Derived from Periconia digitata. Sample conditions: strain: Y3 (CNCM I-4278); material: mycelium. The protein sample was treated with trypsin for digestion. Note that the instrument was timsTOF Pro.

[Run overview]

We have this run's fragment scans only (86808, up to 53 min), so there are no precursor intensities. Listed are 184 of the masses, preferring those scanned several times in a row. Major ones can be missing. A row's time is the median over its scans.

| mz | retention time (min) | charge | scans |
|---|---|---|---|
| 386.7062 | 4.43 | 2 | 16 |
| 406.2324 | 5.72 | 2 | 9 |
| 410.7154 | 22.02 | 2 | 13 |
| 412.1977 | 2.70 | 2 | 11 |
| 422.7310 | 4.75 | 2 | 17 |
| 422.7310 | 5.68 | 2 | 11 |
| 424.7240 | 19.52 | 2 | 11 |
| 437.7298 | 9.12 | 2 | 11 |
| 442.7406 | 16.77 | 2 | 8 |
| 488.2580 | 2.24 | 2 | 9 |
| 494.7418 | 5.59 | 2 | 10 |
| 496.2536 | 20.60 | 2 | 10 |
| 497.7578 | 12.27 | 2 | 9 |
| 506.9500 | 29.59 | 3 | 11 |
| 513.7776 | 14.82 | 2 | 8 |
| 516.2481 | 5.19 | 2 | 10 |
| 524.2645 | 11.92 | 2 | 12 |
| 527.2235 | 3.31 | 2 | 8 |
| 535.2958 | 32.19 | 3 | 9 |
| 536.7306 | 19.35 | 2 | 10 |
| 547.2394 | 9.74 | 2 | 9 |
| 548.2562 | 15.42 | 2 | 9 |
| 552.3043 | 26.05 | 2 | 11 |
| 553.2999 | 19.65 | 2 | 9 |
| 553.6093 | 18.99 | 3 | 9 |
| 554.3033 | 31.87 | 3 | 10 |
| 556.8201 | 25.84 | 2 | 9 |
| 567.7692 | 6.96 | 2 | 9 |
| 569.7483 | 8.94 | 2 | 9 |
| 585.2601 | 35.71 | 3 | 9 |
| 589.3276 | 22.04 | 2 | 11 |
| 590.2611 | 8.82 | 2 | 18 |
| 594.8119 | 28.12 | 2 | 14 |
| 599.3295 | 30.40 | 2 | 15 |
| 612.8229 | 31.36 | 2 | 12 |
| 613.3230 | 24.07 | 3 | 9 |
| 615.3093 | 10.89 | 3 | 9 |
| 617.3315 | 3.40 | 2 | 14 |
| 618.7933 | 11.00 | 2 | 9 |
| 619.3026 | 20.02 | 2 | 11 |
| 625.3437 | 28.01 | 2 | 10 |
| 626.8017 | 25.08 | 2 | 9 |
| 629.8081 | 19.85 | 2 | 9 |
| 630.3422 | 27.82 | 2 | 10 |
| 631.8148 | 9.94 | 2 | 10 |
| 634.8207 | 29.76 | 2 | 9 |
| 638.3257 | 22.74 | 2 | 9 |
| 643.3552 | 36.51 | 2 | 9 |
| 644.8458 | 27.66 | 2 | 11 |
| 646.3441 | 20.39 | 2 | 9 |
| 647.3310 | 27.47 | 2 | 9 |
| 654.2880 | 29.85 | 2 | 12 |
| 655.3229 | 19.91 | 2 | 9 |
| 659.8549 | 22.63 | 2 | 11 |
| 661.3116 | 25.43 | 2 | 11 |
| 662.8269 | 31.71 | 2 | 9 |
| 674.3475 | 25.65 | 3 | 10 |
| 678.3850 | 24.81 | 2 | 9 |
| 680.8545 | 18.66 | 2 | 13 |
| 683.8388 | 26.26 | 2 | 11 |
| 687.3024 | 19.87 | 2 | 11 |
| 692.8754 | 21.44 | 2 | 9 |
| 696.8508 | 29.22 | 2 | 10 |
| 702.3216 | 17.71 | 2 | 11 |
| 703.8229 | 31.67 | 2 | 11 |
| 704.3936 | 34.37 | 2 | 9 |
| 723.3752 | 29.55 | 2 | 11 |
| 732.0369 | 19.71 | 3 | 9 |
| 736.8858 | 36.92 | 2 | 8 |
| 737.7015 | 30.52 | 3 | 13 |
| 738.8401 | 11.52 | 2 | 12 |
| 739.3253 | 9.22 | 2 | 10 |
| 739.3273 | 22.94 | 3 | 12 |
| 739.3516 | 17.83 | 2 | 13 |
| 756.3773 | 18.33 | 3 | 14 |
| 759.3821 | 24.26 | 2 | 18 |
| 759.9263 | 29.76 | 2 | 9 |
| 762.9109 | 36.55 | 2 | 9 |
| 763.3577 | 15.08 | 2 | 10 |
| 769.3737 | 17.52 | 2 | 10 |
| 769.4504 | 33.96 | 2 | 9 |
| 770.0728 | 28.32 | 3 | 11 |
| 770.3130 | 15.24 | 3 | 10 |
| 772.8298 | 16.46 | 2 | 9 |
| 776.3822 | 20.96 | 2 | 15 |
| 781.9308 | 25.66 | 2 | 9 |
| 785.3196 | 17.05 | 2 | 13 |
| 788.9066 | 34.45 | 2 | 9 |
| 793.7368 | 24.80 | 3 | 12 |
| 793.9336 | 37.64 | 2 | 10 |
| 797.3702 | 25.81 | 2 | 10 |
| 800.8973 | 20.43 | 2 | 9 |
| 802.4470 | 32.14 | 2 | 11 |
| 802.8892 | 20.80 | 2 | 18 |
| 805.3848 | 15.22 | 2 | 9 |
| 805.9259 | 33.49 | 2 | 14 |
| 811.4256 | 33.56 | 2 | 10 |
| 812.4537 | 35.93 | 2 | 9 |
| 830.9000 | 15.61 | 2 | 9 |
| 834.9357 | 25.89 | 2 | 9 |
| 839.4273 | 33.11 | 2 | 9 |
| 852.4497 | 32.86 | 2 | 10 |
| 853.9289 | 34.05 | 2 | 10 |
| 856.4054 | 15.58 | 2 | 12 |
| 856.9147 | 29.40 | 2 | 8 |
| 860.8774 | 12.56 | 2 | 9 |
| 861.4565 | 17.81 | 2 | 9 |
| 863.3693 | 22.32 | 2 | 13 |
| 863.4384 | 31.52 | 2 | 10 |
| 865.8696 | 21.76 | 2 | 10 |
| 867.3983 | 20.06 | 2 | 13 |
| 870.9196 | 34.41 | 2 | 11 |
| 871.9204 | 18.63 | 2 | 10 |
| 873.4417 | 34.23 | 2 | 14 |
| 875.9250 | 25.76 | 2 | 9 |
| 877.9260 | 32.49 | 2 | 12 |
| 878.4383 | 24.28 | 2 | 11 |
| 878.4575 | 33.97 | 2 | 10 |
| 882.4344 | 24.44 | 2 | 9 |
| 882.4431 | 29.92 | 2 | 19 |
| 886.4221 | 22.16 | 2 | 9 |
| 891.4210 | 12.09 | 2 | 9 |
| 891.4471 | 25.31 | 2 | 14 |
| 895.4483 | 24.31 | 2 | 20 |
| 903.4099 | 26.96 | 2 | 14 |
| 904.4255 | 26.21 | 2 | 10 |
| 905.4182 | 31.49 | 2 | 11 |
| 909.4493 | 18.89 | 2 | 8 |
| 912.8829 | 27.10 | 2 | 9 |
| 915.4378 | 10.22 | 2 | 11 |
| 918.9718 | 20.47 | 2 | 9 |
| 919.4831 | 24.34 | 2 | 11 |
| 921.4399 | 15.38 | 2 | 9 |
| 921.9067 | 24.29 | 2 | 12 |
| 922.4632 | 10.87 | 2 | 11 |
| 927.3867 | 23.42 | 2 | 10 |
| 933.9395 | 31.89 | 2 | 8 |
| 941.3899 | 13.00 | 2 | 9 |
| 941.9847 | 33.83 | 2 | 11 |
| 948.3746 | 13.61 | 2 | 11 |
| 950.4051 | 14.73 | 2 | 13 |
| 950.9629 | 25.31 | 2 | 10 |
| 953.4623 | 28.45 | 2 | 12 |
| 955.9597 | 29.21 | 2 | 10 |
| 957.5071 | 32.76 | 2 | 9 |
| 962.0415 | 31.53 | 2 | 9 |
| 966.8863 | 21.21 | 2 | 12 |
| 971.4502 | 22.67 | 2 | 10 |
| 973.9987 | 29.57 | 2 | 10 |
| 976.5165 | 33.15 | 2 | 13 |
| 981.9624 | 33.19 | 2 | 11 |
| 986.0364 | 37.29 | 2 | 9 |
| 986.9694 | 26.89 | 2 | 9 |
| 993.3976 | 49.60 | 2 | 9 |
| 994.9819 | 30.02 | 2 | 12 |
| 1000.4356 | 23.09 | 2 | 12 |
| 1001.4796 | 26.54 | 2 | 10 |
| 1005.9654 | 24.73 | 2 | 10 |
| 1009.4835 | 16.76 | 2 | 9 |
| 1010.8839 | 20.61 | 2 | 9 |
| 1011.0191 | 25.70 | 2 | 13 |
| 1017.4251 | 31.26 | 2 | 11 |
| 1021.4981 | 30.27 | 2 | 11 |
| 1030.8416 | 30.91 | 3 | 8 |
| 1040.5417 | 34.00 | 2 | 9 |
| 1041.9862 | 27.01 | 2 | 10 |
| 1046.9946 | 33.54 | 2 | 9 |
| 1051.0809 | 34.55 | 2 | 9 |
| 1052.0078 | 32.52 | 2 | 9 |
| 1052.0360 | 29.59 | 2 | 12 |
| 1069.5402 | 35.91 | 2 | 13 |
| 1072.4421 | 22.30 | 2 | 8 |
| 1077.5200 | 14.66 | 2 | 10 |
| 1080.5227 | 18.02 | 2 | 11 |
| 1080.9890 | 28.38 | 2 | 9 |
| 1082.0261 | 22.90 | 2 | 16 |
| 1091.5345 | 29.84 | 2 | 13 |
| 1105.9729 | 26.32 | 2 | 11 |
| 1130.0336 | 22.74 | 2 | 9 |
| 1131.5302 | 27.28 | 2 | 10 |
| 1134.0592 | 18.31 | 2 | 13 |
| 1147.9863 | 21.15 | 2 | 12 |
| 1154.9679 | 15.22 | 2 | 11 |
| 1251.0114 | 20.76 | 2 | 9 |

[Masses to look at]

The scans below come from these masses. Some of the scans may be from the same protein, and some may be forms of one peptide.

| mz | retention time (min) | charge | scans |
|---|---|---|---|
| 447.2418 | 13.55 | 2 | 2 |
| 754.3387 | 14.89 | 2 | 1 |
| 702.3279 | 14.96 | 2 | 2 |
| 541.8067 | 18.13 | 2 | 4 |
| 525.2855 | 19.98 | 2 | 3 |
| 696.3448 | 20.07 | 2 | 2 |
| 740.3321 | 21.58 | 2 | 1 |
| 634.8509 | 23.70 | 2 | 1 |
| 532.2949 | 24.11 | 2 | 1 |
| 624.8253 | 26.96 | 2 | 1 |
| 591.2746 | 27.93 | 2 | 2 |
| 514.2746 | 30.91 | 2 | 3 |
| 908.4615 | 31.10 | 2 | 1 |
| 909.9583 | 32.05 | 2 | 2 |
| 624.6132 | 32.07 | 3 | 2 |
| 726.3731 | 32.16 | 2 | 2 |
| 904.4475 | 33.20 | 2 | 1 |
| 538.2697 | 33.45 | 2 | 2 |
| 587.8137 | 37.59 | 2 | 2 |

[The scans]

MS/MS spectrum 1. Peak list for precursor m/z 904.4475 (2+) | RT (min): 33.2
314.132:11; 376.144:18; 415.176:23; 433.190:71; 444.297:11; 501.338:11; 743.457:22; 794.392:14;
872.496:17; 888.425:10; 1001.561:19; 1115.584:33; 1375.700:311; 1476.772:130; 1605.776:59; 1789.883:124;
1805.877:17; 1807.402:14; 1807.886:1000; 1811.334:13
Best hit: TTETPYDQEELGALLK (prob. 0.90)
Protein: Vesicular-fusion protein SEC18 (PDIGIT_LOCUS8589, A0A9W4UG11)
Assignments: 1807.886 is parent; 1375.700 is y12; 1476.772 is y13; 433.190 is b4; 1605.776 is y14; 1115.584 is y10; 415.176 is b4-H2O; 743.457 is y7; 376.144 is int. PYD; 872.496 is y8; 794.392 is y14-H2O²⁺; 314.132 is b3-H2O; 501.338 is y5

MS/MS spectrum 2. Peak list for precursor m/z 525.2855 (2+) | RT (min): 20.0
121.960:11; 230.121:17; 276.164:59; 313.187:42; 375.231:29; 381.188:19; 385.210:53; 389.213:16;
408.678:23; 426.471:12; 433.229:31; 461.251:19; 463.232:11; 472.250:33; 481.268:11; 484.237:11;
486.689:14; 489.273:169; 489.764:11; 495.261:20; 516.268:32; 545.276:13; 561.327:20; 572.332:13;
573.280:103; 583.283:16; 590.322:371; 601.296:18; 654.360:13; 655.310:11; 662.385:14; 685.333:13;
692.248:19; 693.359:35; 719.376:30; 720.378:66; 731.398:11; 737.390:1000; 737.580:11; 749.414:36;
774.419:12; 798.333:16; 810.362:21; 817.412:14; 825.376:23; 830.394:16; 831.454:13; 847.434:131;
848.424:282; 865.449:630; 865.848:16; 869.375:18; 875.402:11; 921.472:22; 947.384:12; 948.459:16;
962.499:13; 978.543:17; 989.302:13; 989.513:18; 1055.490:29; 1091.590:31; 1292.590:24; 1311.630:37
Best hit: ALQFTNVTR (prob. 0.99)
Protein: Manganese/iron superoxide dismutase C-terminal domain-containing protein (PDIGIT_LOCUS14842, A0A9W4UVU6)
Assignments: 737.390 is y6; 865.449 is y7; 590.322 is y5; 848.424 is y7-NH3; 489.273 is y4; 847.434 is y7-H2O; 720.378 is y6-NH3; 276.164 is y2; 313.187 is b3; 472.250 is y4-NH3; 433.229 is y7²⁺; 719.376 is y6-H2O; 375.231 is y3; 978.543 is y8; 389.213 is int. LQF; 774.419 is b7; 481.268 is y8-NH3²⁺; 489.764 is y8²⁺

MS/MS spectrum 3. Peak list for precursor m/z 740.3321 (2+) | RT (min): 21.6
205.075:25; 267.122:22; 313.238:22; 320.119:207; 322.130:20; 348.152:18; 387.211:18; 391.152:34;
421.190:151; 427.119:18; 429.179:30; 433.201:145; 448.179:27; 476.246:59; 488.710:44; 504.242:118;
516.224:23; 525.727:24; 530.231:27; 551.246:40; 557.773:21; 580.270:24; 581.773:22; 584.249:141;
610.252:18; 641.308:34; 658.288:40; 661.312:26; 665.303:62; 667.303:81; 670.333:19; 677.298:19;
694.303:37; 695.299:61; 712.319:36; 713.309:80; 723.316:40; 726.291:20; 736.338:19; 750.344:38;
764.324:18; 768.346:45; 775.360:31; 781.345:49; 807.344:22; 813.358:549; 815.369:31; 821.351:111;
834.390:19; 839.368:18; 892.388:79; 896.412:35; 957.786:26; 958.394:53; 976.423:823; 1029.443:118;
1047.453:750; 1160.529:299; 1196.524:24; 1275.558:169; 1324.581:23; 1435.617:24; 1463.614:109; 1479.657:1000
Best hit: GFDIAYTQYHQH (prob. 0.99)
Protein: Manganese/iron superoxide dismutase C-terminal domain-containing protein (PDIGIT_LOCUS14842, A0A9W4UVU6)
Assignments: 1479.657 is parent; 976.423 is y7; 1047.453 is y8; 813.358 is y6; 1160.529 is y9; 320.119 is b3; 1275.558 is y10; 421.190 is y3; 433.201 is b4; 584.249 is y4; 504.242 is b5; 1029.443 is y8-H2O; 667.303 is b6; 695.299 is y5-NH3; 476.246 is a5; 958.394 is y7-H2O; 768.346 is b7; 488.710 is y7²⁺; 750.344 is b7-H2O; 712.319 is y5; 896.412 is b8; 530.231 is int. TQYH; 1196.524 is b10; 1324.581 is b11

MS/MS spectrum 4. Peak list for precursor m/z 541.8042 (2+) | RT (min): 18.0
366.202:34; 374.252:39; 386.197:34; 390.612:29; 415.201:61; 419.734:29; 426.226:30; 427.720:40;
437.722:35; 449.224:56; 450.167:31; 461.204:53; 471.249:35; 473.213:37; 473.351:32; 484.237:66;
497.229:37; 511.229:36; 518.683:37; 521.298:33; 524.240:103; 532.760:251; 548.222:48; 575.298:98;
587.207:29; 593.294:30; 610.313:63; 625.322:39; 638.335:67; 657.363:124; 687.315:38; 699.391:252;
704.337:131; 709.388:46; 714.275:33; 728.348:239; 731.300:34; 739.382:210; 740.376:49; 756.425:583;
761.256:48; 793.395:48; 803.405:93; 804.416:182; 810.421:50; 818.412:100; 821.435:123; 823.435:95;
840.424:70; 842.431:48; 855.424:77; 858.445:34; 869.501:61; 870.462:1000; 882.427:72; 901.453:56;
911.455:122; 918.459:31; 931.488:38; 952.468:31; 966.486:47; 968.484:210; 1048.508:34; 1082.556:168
Best hit: VINGPEVLNK (prob. 0.50)
Protein: Vesicular-fusion protein SEC18 (PDIGIT_LOCUS8589, A0A9W4UG11), if the peptide is right
Assignments: 870.462 is y8; 756.425 is y7; 699.391 is y6; 739.382 is y7-NH3; 610.313 is b6; 709.388 is b7; 593.294 is b6-NH3

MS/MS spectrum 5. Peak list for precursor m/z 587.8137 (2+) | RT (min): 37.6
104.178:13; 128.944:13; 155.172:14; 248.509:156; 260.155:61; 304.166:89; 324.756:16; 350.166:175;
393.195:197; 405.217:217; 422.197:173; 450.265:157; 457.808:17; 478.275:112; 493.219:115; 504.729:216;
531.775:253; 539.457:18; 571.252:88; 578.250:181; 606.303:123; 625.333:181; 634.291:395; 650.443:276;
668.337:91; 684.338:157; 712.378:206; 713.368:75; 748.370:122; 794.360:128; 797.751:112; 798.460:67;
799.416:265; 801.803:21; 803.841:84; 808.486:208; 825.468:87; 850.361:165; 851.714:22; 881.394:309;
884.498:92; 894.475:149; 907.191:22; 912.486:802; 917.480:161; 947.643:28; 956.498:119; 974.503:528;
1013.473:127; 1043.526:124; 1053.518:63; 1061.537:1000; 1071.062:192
Best hit: LSGGILHFSPF (prob. 0.99)
Protein: Vesicular-fusion protein SEC18 (PDIGIT_LOCUS8589, A0A9W4UG11)
Assignments: 1061.537 is y10; 912.486 is b9; 974.503 is y9; 634.291 is y5; 350.166 is y3; 917.480 is y8; 894.475 is b9-H2O; 1043.526 is y10-H2O; 956.498 is y9-H2O; 825.468 is b8

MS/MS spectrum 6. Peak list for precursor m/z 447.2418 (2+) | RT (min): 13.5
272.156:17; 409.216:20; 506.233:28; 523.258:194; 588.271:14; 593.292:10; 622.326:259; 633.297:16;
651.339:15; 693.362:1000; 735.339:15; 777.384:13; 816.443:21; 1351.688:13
Best hit: SLAVNYAR (prob. 0.99)
Protein: Manganese/iron superoxide dismutase C-terminal domain-containing protein (PDIGIT_LOCUS14842, A0A9W4UVU6)
Assignments: 693.362 is y6; 622.326 is y5; 523.258 is y4; 506.233 is y4-NH3; 409.216 is y3; 272.156 is b3

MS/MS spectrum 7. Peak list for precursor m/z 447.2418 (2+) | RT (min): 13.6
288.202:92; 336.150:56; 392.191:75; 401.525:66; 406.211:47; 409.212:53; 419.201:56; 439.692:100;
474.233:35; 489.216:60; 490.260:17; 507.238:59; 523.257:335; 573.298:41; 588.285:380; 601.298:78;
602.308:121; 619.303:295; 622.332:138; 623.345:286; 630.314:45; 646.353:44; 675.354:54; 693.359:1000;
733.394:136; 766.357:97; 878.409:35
The same precursor as scan 6 and at about the same time. The peaks in common include that scan's y3, y4, y5 and y6.
Best hit: SLAVNYAR (prob. 0.98)
Protein: Manganese/iron superoxide dismutase C-terminal domain-containing protein (PDIGIT_LOCUS14842, A0A9W4UVU6)
Assignments: 693.359 is y6; 523.257 is y4; 622.332 is y5; 392.191 is y3-NH3; 409.212 is y3; 630.314 is b6-H2O

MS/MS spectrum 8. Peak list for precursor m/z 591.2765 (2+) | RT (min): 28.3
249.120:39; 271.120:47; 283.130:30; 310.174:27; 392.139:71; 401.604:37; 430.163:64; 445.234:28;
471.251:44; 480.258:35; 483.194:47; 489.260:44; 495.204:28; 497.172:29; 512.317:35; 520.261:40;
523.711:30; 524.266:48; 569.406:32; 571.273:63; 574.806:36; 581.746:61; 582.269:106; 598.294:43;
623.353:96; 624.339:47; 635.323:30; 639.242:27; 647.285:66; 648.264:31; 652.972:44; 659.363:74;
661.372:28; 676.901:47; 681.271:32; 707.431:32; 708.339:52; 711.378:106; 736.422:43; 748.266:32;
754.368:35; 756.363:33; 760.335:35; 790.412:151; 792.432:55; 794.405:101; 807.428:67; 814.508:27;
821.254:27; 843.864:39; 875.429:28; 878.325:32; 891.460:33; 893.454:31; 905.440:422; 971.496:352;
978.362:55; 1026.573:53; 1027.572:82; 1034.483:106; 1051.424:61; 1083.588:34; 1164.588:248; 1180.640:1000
Best hit: FEDMGIGGLDK (prob. 0.99)
Protein: Vesicular-fusion protein SEC18 (PDIGIT_LOCUS8589, A0A9W4UG11)
Assignments: 905.440 is y9; 790.412 is y8; 582.269 is parent-H2O²⁺; 1034.483 is y10; 659.363 is y7; 392.139 is b3; 471.251 is y5-H2O; 489.260 is y5; 249.120 is a2

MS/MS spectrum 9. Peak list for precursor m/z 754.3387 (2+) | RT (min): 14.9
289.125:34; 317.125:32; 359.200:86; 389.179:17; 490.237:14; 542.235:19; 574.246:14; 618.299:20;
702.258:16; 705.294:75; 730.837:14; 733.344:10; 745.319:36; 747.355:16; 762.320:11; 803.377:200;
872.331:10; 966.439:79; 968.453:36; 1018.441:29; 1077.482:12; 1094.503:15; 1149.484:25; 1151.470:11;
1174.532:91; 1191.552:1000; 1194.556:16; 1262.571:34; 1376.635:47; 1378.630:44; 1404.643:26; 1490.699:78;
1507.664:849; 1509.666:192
Best hit: MGGAPQYGQQMPSR (prob. 0.99)
Protein: Vesicular-fusion protein SEC18 (PDIGIT_LOCUS8589, A0A9W4UG11)
Assignments: 1191.552 is y10; 1507.664 is parent; 803.377 is y7; 1174.532 is y10-NH3; 359.200 is y3; 966.439 is y8; 705.294 is b7; 1376.635 is y13; 745.319 is parent-H2O²⁺; 1262.571 is y11; 317.125 is b4; 1018.441 is b10; 1149.484 is b11; 618.299 is y5; 542.235 is b6; 389.179 is int. PQY; 1094.503 is y9; 490.237 is y4; 1077.482 is y9-NH3; 762.320 is b8

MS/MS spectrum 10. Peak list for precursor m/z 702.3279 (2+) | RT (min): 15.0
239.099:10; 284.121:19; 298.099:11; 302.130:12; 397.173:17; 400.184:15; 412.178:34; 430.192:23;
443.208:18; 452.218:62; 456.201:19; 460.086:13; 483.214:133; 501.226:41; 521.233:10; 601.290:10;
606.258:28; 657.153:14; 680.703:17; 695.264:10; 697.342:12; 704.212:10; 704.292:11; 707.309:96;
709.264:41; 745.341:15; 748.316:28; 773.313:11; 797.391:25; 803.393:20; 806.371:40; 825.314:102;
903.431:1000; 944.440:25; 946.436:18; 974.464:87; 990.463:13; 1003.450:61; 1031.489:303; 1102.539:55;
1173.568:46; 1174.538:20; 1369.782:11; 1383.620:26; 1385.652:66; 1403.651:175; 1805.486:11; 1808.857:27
Best hit: ETAAGAPVTDMNAR (prob. 0.99)
Protein: Vesicular-fusion protein SEC18 (PDIGIT_LOCUS8589, A0A9W4UG11)
Assignments: 903.431 is y8; 1031.489 is y10; 1403.651 is parent; 483.214 is b6-H2O; 707.309 is y6; 974.464 is y9; 452.218 is y8²⁺; 1102.539 is y11; 1173.568 is y12; 501.226 is b6; 806.371 is y7; 412.178 is b5-H2O; 606.258 is y5; 430.192 is b5; 284.121 is b3-H2O; 443.208 is y8-H2O²⁺; 302.130 is b3; 697.342 is b8

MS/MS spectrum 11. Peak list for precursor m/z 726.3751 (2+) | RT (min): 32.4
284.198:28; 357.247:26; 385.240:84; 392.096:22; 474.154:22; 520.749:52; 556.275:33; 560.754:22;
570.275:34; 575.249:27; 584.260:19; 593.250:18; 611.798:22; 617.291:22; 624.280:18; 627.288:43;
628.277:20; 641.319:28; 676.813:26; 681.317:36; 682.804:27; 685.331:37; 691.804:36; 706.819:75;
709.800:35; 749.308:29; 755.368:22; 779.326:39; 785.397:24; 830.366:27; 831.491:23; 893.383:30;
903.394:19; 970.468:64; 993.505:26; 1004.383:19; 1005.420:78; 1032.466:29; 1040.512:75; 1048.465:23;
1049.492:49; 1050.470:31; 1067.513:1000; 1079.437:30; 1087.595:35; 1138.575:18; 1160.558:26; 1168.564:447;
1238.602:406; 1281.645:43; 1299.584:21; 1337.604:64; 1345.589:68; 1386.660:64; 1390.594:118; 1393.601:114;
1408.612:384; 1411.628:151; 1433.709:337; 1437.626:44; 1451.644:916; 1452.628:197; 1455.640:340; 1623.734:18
Best hit: GILTPNTQADFFK (prob. 0.99)
Protein: Vesicular-fusion protein SEC18 (PDIGIT_LOCUS8589, A0A9W4UG11)
Assignments: 1067.513 is y9; 1168.564 is y10; 385.240 is b4; 970.468 is y8; 1049.492 is y9-H2O; 1281.645 is y11; 556.275 is y4; 1050.470 is y9-NH3; 641.319 is y11²⁺; 284.198 is b3; 357.247 is a4; 993.505 is b10-H2O; 755.368 is y6

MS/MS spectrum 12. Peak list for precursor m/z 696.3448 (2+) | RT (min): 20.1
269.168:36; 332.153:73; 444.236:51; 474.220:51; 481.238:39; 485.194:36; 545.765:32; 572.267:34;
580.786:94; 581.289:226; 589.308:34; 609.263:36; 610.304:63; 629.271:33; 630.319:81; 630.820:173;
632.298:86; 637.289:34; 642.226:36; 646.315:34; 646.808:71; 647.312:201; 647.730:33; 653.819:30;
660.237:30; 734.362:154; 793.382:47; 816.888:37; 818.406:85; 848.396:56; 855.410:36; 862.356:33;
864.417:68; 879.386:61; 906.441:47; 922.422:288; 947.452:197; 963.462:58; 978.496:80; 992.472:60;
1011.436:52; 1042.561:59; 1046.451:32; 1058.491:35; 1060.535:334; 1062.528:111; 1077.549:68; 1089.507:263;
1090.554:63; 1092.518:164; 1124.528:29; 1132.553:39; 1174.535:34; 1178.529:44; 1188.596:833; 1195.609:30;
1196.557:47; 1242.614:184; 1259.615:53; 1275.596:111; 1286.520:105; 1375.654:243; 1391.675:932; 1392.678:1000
Best hit: VPALDNHAELQAN (prob. 0.99)
Protein: Manganese/iron superoxide dismutase C-terminal domain-containing protein (PDIGIT_LOCUS14842, A0A9W4UVU6)
Assignments: 1392.678 is parent isotope; 1391.675 is parent; 1188.596 is b11; 1060.535 is b10; 947.452 is b9; 1242.614 is b12-NH3; 1275.596 is y12-NH3; 818.406 is b8; 630.319 is b12²⁺; 332.153 is y3; 646.808 is y12²⁺; 610.304 is b6; 879.386 is y8-NH3; 1259.615 is b12; 1011.436 is y9; 474.220 is b9²⁺; 1178.529 is y11-NH3; 1124.528 is y10

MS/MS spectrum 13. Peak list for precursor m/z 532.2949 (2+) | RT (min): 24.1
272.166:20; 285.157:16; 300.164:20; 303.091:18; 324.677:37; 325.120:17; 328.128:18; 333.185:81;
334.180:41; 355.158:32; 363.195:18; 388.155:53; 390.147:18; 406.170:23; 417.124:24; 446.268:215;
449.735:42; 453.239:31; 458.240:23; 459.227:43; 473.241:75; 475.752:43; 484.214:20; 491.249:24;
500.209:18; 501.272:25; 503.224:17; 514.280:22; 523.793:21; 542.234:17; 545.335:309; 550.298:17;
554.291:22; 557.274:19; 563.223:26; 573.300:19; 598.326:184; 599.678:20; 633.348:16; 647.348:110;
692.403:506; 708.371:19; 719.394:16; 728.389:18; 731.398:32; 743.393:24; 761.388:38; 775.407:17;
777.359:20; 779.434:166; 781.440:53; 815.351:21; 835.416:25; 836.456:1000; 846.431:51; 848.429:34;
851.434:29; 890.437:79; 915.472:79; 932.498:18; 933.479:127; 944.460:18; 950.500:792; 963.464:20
Best hit: INGSFVLSAR (prob. 0.99)
Protein: Vesicular-fusion protein SEC18 (PDIGIT_LOCUS8589, A0A9W4UG11)
Assignments: 836.456 is y8; 950.500 is y9; 692.403 is y6; 545.335 is y5; 446.268 is y4; 779.434 is y7; 933.479 is y9-NH3; 333.185 is y3; 475.752 is y9²⁺; 731.398 is b7; 355.158 is b4-NH3; 406.170 is int. NGSF

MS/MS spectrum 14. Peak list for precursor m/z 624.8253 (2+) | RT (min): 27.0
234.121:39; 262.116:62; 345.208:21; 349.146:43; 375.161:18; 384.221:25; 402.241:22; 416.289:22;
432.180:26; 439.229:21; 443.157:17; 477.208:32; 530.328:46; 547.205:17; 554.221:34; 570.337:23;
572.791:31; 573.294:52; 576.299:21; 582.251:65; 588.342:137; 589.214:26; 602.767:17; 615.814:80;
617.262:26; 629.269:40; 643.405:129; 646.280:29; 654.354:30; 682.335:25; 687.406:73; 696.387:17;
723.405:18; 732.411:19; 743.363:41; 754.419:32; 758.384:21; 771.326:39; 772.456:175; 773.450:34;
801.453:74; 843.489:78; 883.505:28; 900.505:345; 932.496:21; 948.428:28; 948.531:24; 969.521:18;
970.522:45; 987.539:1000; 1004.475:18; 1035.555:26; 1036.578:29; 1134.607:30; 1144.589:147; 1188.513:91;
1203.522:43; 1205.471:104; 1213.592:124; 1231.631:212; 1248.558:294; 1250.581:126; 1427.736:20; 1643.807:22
Best hit: NFSGAEINGLVK (prob. 0.99)
Protein: Vesicular-fusion protein SEC18 (PDIGIT_LOCUS8589, A0A9W4UG11)
Assignments: 987.539 is y10; 900.505 is y9; 772.456 is y7; 643.405 is y6; 615.814 is parent-H2O²⁺; 843.489 is y8; 262.116 is b2; 530.328 is y5; 970.522 is y10-NH3; 349.146 is b3; 234.121 is a2; 477.208 is b5; 1134.607 is y11; 883.505 is y9-NH3; 589.214 is b6-NH3; 384.221 is int. NGLV; 416.289 is y4; 969.521 is y10-H2O

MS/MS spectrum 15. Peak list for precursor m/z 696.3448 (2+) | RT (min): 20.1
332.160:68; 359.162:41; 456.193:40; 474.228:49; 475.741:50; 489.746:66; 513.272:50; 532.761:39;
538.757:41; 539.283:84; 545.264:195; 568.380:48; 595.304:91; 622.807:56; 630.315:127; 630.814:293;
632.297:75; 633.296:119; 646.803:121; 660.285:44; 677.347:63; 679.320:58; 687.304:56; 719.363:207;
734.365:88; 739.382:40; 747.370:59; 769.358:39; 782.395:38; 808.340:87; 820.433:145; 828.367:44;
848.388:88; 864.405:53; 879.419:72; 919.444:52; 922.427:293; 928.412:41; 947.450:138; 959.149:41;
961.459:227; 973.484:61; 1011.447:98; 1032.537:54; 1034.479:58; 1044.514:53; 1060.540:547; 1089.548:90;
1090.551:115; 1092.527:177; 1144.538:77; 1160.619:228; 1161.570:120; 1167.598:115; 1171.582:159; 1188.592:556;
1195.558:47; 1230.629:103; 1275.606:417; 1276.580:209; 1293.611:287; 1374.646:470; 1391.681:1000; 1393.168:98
Same precursor as scan 12 and at about the same time. Shared peaks include scan 12's b9, b9²⁺, b10, b11, b12²⁺, y9 and y12²⁺.
Best hit: VPALDNHAELQAN (prob. 0.99)
Protein: Manganese/iron superoxide dismutase C-terminal domain-containing protein (PDIGIT_LOCUS14842, A0A9W4UVU6)
Assignments: 1391.681 is parent; 1188.592 is b11; 1060.540 is b10; 947.450 is b9; 630.315 is b12²⁺; 646.803 is y12²⁺; 1011.447 is y9; 747.370 is b7; 1032.537 is a10; 474.228 is b9²⁺; 1195.558 is y11

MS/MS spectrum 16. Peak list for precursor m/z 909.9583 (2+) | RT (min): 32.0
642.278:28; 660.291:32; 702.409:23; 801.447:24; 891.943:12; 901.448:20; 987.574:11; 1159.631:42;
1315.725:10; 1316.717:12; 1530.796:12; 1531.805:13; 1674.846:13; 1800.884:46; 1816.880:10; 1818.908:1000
Best hit: GSGSGGTGVGDSVVNQLLSK (prob. 0.90)
Protein: Vesicular-fusion protein SEC18 (PDIGIT_LOCUS8589, A0A9W4UG11)
Assignments: 1818.908 is parent; 1159.631 is y11; 660.291 is b9; 642.278 is b9-H2O; 702.409 is y6; 901.448 is parent-NH3²⁺; 1674.846 is y18; 1531.805 is y16 isotope; 1530.796 is y16; 1316.717 is y13 isotope; 987.574 is y9; 1315.725 is y13

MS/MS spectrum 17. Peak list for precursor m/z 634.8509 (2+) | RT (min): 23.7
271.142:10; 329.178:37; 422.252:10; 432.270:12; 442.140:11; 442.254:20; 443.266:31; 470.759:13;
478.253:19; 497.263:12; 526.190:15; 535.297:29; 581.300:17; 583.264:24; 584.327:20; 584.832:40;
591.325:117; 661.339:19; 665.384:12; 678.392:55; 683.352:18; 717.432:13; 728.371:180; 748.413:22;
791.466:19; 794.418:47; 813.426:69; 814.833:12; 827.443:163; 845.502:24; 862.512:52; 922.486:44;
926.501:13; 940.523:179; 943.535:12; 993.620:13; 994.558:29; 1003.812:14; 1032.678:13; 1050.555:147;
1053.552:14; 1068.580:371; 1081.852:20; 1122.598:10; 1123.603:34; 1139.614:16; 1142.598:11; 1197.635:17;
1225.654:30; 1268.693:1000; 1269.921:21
Best hit: TVQLVHLAMEK (prob. 0.99)
Protein: Vesicular-fusion protein SEC18 (PDIGIT_LOCUS8589, A0A9W4UG11)
Assignments: 1268.693 is parent; 1068.580 is y9; 728.371 is y6; 940.523 is y8; 827.443 is y7; 1050.555 is y9-H2O; 591.325 is y5; 678.392 is b6; 862.512 is b8; 329.178 is b3; 845.502 is b8-NH3; 584.327 is y10²⁺; 791.466 is b7; 470.759 is y8²⁺; 1122.598 is b10

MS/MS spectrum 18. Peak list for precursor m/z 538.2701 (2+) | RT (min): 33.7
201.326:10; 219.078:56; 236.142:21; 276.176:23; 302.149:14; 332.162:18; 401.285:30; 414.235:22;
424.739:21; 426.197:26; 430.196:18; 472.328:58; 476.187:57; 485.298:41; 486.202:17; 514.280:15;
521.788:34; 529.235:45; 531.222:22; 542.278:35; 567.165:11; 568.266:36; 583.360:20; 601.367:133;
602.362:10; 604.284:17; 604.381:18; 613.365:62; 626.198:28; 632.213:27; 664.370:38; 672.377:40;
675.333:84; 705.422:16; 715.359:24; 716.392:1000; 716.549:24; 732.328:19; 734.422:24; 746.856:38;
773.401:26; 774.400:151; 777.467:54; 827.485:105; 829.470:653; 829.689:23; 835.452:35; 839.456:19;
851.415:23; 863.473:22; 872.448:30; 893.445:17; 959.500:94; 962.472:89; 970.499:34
Best hit: DMIDEALLR (prob. 0.99)
Protein: Vesicular-fusion protein SEC18 (PDIGIT_LOCUS8589, A0A9W4UG11)
Assignments: 716.392 is y6; 829.470 is y7; 601.367 is y5; 472.328 is y4; 219.078 is a2; 401.285 is y3; 583.360 is y5-H2O; 332.162 is a3

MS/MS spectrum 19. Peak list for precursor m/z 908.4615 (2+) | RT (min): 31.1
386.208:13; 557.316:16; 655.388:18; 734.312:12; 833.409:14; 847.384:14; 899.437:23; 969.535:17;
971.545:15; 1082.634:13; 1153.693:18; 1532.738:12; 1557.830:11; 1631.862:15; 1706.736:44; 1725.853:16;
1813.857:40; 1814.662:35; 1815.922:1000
Best hit: SPGGNSYALSNLVAVNPR (prob. 0.90)
Protein: Vesicular-fusion protein SEC18 (PDIGIT_LOCUS8589, A0A9W4UG11)
Assignments: 1815.922 is parent; 655.388 is y6; 969.535 is y9; 1631.862 is y16; 847.384 is b9; 386.208 is y3; 1082.634 is y10; 734.312 is b8; 1557.830 is y15-NH3

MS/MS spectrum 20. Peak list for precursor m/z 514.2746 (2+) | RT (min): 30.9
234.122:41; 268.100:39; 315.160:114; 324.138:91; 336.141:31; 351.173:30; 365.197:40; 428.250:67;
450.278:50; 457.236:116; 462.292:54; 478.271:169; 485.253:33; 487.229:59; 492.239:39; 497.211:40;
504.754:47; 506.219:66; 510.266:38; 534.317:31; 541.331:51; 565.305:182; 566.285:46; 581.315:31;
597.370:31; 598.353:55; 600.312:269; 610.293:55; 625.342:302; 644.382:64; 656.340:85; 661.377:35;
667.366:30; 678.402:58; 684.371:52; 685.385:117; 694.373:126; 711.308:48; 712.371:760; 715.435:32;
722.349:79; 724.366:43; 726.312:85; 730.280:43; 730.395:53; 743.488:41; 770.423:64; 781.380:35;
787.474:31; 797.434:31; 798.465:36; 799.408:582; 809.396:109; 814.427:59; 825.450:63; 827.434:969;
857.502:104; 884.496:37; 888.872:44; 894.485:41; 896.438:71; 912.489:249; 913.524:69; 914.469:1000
Compared with scan 5, the neutral mass is about 147.08 Da lighter. Shared peaks include that scan's b8 and b9. Moved by the same mass: that scan's y9 to 827.434 (y8 here), y10 to 914.469 (y9 here).
Best hit: LSGGILHFSP (prob. 0.99)
Protein: Vesicular-fusion protein SEC18 (PDIGIT_LOCUS8589, A0A9W4UG11)
Assignments: 914.469 is y9; 827.434 is y8; 600.312 is y5; 912.489 is b9; 315.160 is b4; 428.250 is b5; 770.423 is y7; 825.450 is b8; 487.229 is y4; 678.402 is b7; 541.331 is b6; 894.485 is b9-H2O; 884.496 is a9

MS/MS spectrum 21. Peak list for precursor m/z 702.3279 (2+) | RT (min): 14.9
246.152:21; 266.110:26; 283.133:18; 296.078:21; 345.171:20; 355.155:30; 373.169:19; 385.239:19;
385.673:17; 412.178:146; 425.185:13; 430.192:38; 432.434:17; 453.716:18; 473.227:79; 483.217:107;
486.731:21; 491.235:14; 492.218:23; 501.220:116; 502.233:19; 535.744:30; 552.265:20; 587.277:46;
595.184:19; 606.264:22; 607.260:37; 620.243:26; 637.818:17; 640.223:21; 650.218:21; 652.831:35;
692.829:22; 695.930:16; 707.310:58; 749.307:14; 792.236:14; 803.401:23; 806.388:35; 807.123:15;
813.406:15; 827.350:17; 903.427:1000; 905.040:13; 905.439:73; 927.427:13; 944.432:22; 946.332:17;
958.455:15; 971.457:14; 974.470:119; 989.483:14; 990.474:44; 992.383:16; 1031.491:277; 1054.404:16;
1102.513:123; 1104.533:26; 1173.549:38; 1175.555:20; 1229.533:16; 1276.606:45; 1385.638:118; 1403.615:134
The same precursor as scan 10 and at about the same time. Shared peaks include scan 10's b6, y5, y6, y7, y8, y9, y10 and y12.
Best hit: ETAAGAPVTDMNAR (prob. 0.99)
Protein: Vesicular-fusion protein SEC18 (PDIGIT_LOCUS8589, A0A9W4UG11)
Assignments: 903.427 is y8; 1031.491 is y10; 412.178 is b5-H2O; 1102.513 is y11; 974.470 is y9; 501.220 is b6; 483.217 is b6-H2O; 473.227 is y4-H2O; 707.310 is y6; 587.277 is y12²⁺; 1173.549 is y12; 430.192 is b5; 806.388 is y7; 355.155 is b4-H2O; 606.264 is y5; 246.152 is y2; 373.169 is b4; 637.818 is y13²⁺; 1229.533 is b13; 491.235 is y4

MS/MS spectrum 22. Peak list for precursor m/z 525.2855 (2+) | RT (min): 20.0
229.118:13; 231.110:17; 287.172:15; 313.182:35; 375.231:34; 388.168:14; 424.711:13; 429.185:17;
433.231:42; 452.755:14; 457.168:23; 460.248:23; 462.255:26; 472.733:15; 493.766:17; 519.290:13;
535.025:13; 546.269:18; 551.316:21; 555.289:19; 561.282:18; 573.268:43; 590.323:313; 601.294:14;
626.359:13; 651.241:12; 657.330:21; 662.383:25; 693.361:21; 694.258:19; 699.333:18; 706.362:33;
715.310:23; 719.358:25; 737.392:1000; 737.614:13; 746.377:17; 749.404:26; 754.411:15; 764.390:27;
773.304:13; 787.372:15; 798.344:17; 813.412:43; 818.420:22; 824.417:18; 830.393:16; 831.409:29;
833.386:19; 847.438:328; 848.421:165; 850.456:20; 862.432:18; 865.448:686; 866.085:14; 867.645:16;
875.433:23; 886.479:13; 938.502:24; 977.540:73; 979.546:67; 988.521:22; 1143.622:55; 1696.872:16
The same precursor as scan 2 and at about the same time. Recurring here: that scan's b3, y3, y5, y6, y7 and y7²⁺.
Best hit: ALQFTNVTR (prob. 0.98)
Protein: Manganese/iron superoxide dismutase C-terminal domain-containing protein (PDIGIT_LOCUS14842, A0A9W4UVU6)
Assignments: 737.392 is y6; 865.448 is y7; 847.438 is y7-H2O; 590.323 is y5; 848.421 is y7-NH3; 433.231 is y7²⁺; 313.182 is b3; 375.231 is y3; 460.248 is b4; 657.330 is b6-H2O; 424.711 is y7-NH3²⁺

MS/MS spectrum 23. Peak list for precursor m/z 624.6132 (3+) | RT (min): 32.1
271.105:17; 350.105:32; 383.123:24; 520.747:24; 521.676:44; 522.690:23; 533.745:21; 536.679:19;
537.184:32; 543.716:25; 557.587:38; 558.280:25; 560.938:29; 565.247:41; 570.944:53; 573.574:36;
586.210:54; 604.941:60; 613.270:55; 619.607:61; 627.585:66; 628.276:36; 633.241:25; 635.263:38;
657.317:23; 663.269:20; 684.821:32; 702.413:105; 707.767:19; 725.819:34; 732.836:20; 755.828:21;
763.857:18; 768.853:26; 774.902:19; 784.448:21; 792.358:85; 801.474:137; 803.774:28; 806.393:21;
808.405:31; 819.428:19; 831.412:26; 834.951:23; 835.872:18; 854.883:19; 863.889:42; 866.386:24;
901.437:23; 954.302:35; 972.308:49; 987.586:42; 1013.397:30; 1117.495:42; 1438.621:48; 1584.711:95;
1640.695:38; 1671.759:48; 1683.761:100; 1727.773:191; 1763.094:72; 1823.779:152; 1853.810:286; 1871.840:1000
Best hit: GSGSGGTGVGDSVVNQLLSK with an iron(III) ion in place of three protons (+52.911 Da) (unlocalised) (prob. 0.40)
Protein: Vesicular-fusion protein SEC18 (PDIGIT_LOCUS8589, A0A9W4UG11), if the peptide is right
Assignments: 1727.773 is y18; 801.474 is y7; 702.413 is y6; 792.358 is y16²⁺; 987.586 is y9; 557.587 is y17³⁺; 684.821 is y13²⁺; 784.448 is y7-NH3; 835.872 is y17²⁺; 763.857 is y15²⁺; 271.105 is b4-H2O

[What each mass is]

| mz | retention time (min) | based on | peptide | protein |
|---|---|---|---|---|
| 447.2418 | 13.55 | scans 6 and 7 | SLAVNYAR | Manganese/iron superoxide dismutase C-terminal domain-containing protein (A0A9W4UVU6) |
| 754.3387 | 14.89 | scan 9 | MGGAPQYGQQMPSR | Vesicular-fusion protein SEC18 (A0A9W4UG11) |
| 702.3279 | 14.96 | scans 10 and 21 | ETAAGAPVTDMNAR | Vesicular-fusion protein SEC18 (A0A9W4UG11) |
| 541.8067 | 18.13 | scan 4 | VINGPEVLNK (uncertain) | Vesicular-fusion protein SEC18 (A0A9W4UG11), if the peptide is right |
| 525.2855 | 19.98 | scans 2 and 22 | ALQFTNVTR | Manganese/iron superoxide dismutase C-terminal domain-containing protein (A0A9W4UVU6) |
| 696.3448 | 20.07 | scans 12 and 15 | VPALDNHAELQAN | Manganese/iron superoxide dismutase C-terminal domain-containing protein (A0A9W4UVU6) |
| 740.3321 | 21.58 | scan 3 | GFDIAYTQYHQH | Manganese/iron superoxide dismutase C-terminal domain-containing protein (A0A9W4UVU6) |
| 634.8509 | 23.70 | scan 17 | TVQLVHLAMEK | Vesicular-fusion protein SEC18 (A0A9W4UG11) |
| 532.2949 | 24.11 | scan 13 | INGSFVLSAR | Vesicular-fusion protein SEC18 (A0A9W4UG11) |
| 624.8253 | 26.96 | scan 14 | NFSGAEINGLVK | Vesicular-fusion protein SEC18 (A0A9W4UG11) |
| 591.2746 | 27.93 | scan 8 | FEDMGIGGLDK | Vesicular-fusion protein SEC18 (A0A9W4UG11) |
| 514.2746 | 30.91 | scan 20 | LSGGILHFSP | Vesicular-fusion protein SEC18 (A0A9W4UG11) |
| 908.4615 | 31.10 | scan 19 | SPGGNSYALSNLVAVNPR | Vesicular-fusion protein SEC18 (A0A9W4UG11) |
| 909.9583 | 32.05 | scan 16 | GSGSGGTGVGDSVVNQLLSK | Vesicular-fusion protein SEC18 (A0A9W4UG11) |
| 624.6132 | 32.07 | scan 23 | GSGSGGTGVGDSVVNQLLSK with an iron(III) ion in place of three protons (+52.911 Da) (unlocalised) (only a guess) | Vesicular-fusion protein SEC18 (A0A9W4UG11), if the peptide is right |
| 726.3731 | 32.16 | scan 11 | GILTPNTQADFFK | Vesicular-fusion protein SEC18 (A0A9W4UG11) |
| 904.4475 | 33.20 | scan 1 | TTETPYDQEELGALLK | Vesicular-fusion protein SEC18 (A0A9W4UG11) |
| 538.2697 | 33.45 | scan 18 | DMIDEALLR | Vesicular-fusion protein SEC18 (A0A9W4UG11) |
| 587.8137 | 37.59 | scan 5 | LSGGILHFSPF | Vesicular-fusion protein SEC18 (A0A9W4UG11) |

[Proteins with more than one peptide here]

- Scans 1, 5, 8, 9, 10, 11, 13, 14, 16, 17, 18, 19, 20 and 21: 13 peptides of Vesicular-fusion protein SEC18 (PDIGIT_LOCUS8589, A0A9W4UG11). These scans cover residues 47-60, 80-97, 112-121, 181-196, 225-262, 289-299, 412-431, 451-459, 509-520 and 575-585 of its 814 residues. Scans 4 and 23 may belong here too.
- Scans 2, 3, 6, 7, 12, 15 and 22: 4 peptides of Manganese/iron superoxide dismutase C-terminal domain-containing protein (PDIGIT_LOCUS14842, A0A9W4UVU6). These scans cover residues 47-59, 69-80, 101-108 and 292-300 of its 320 residues.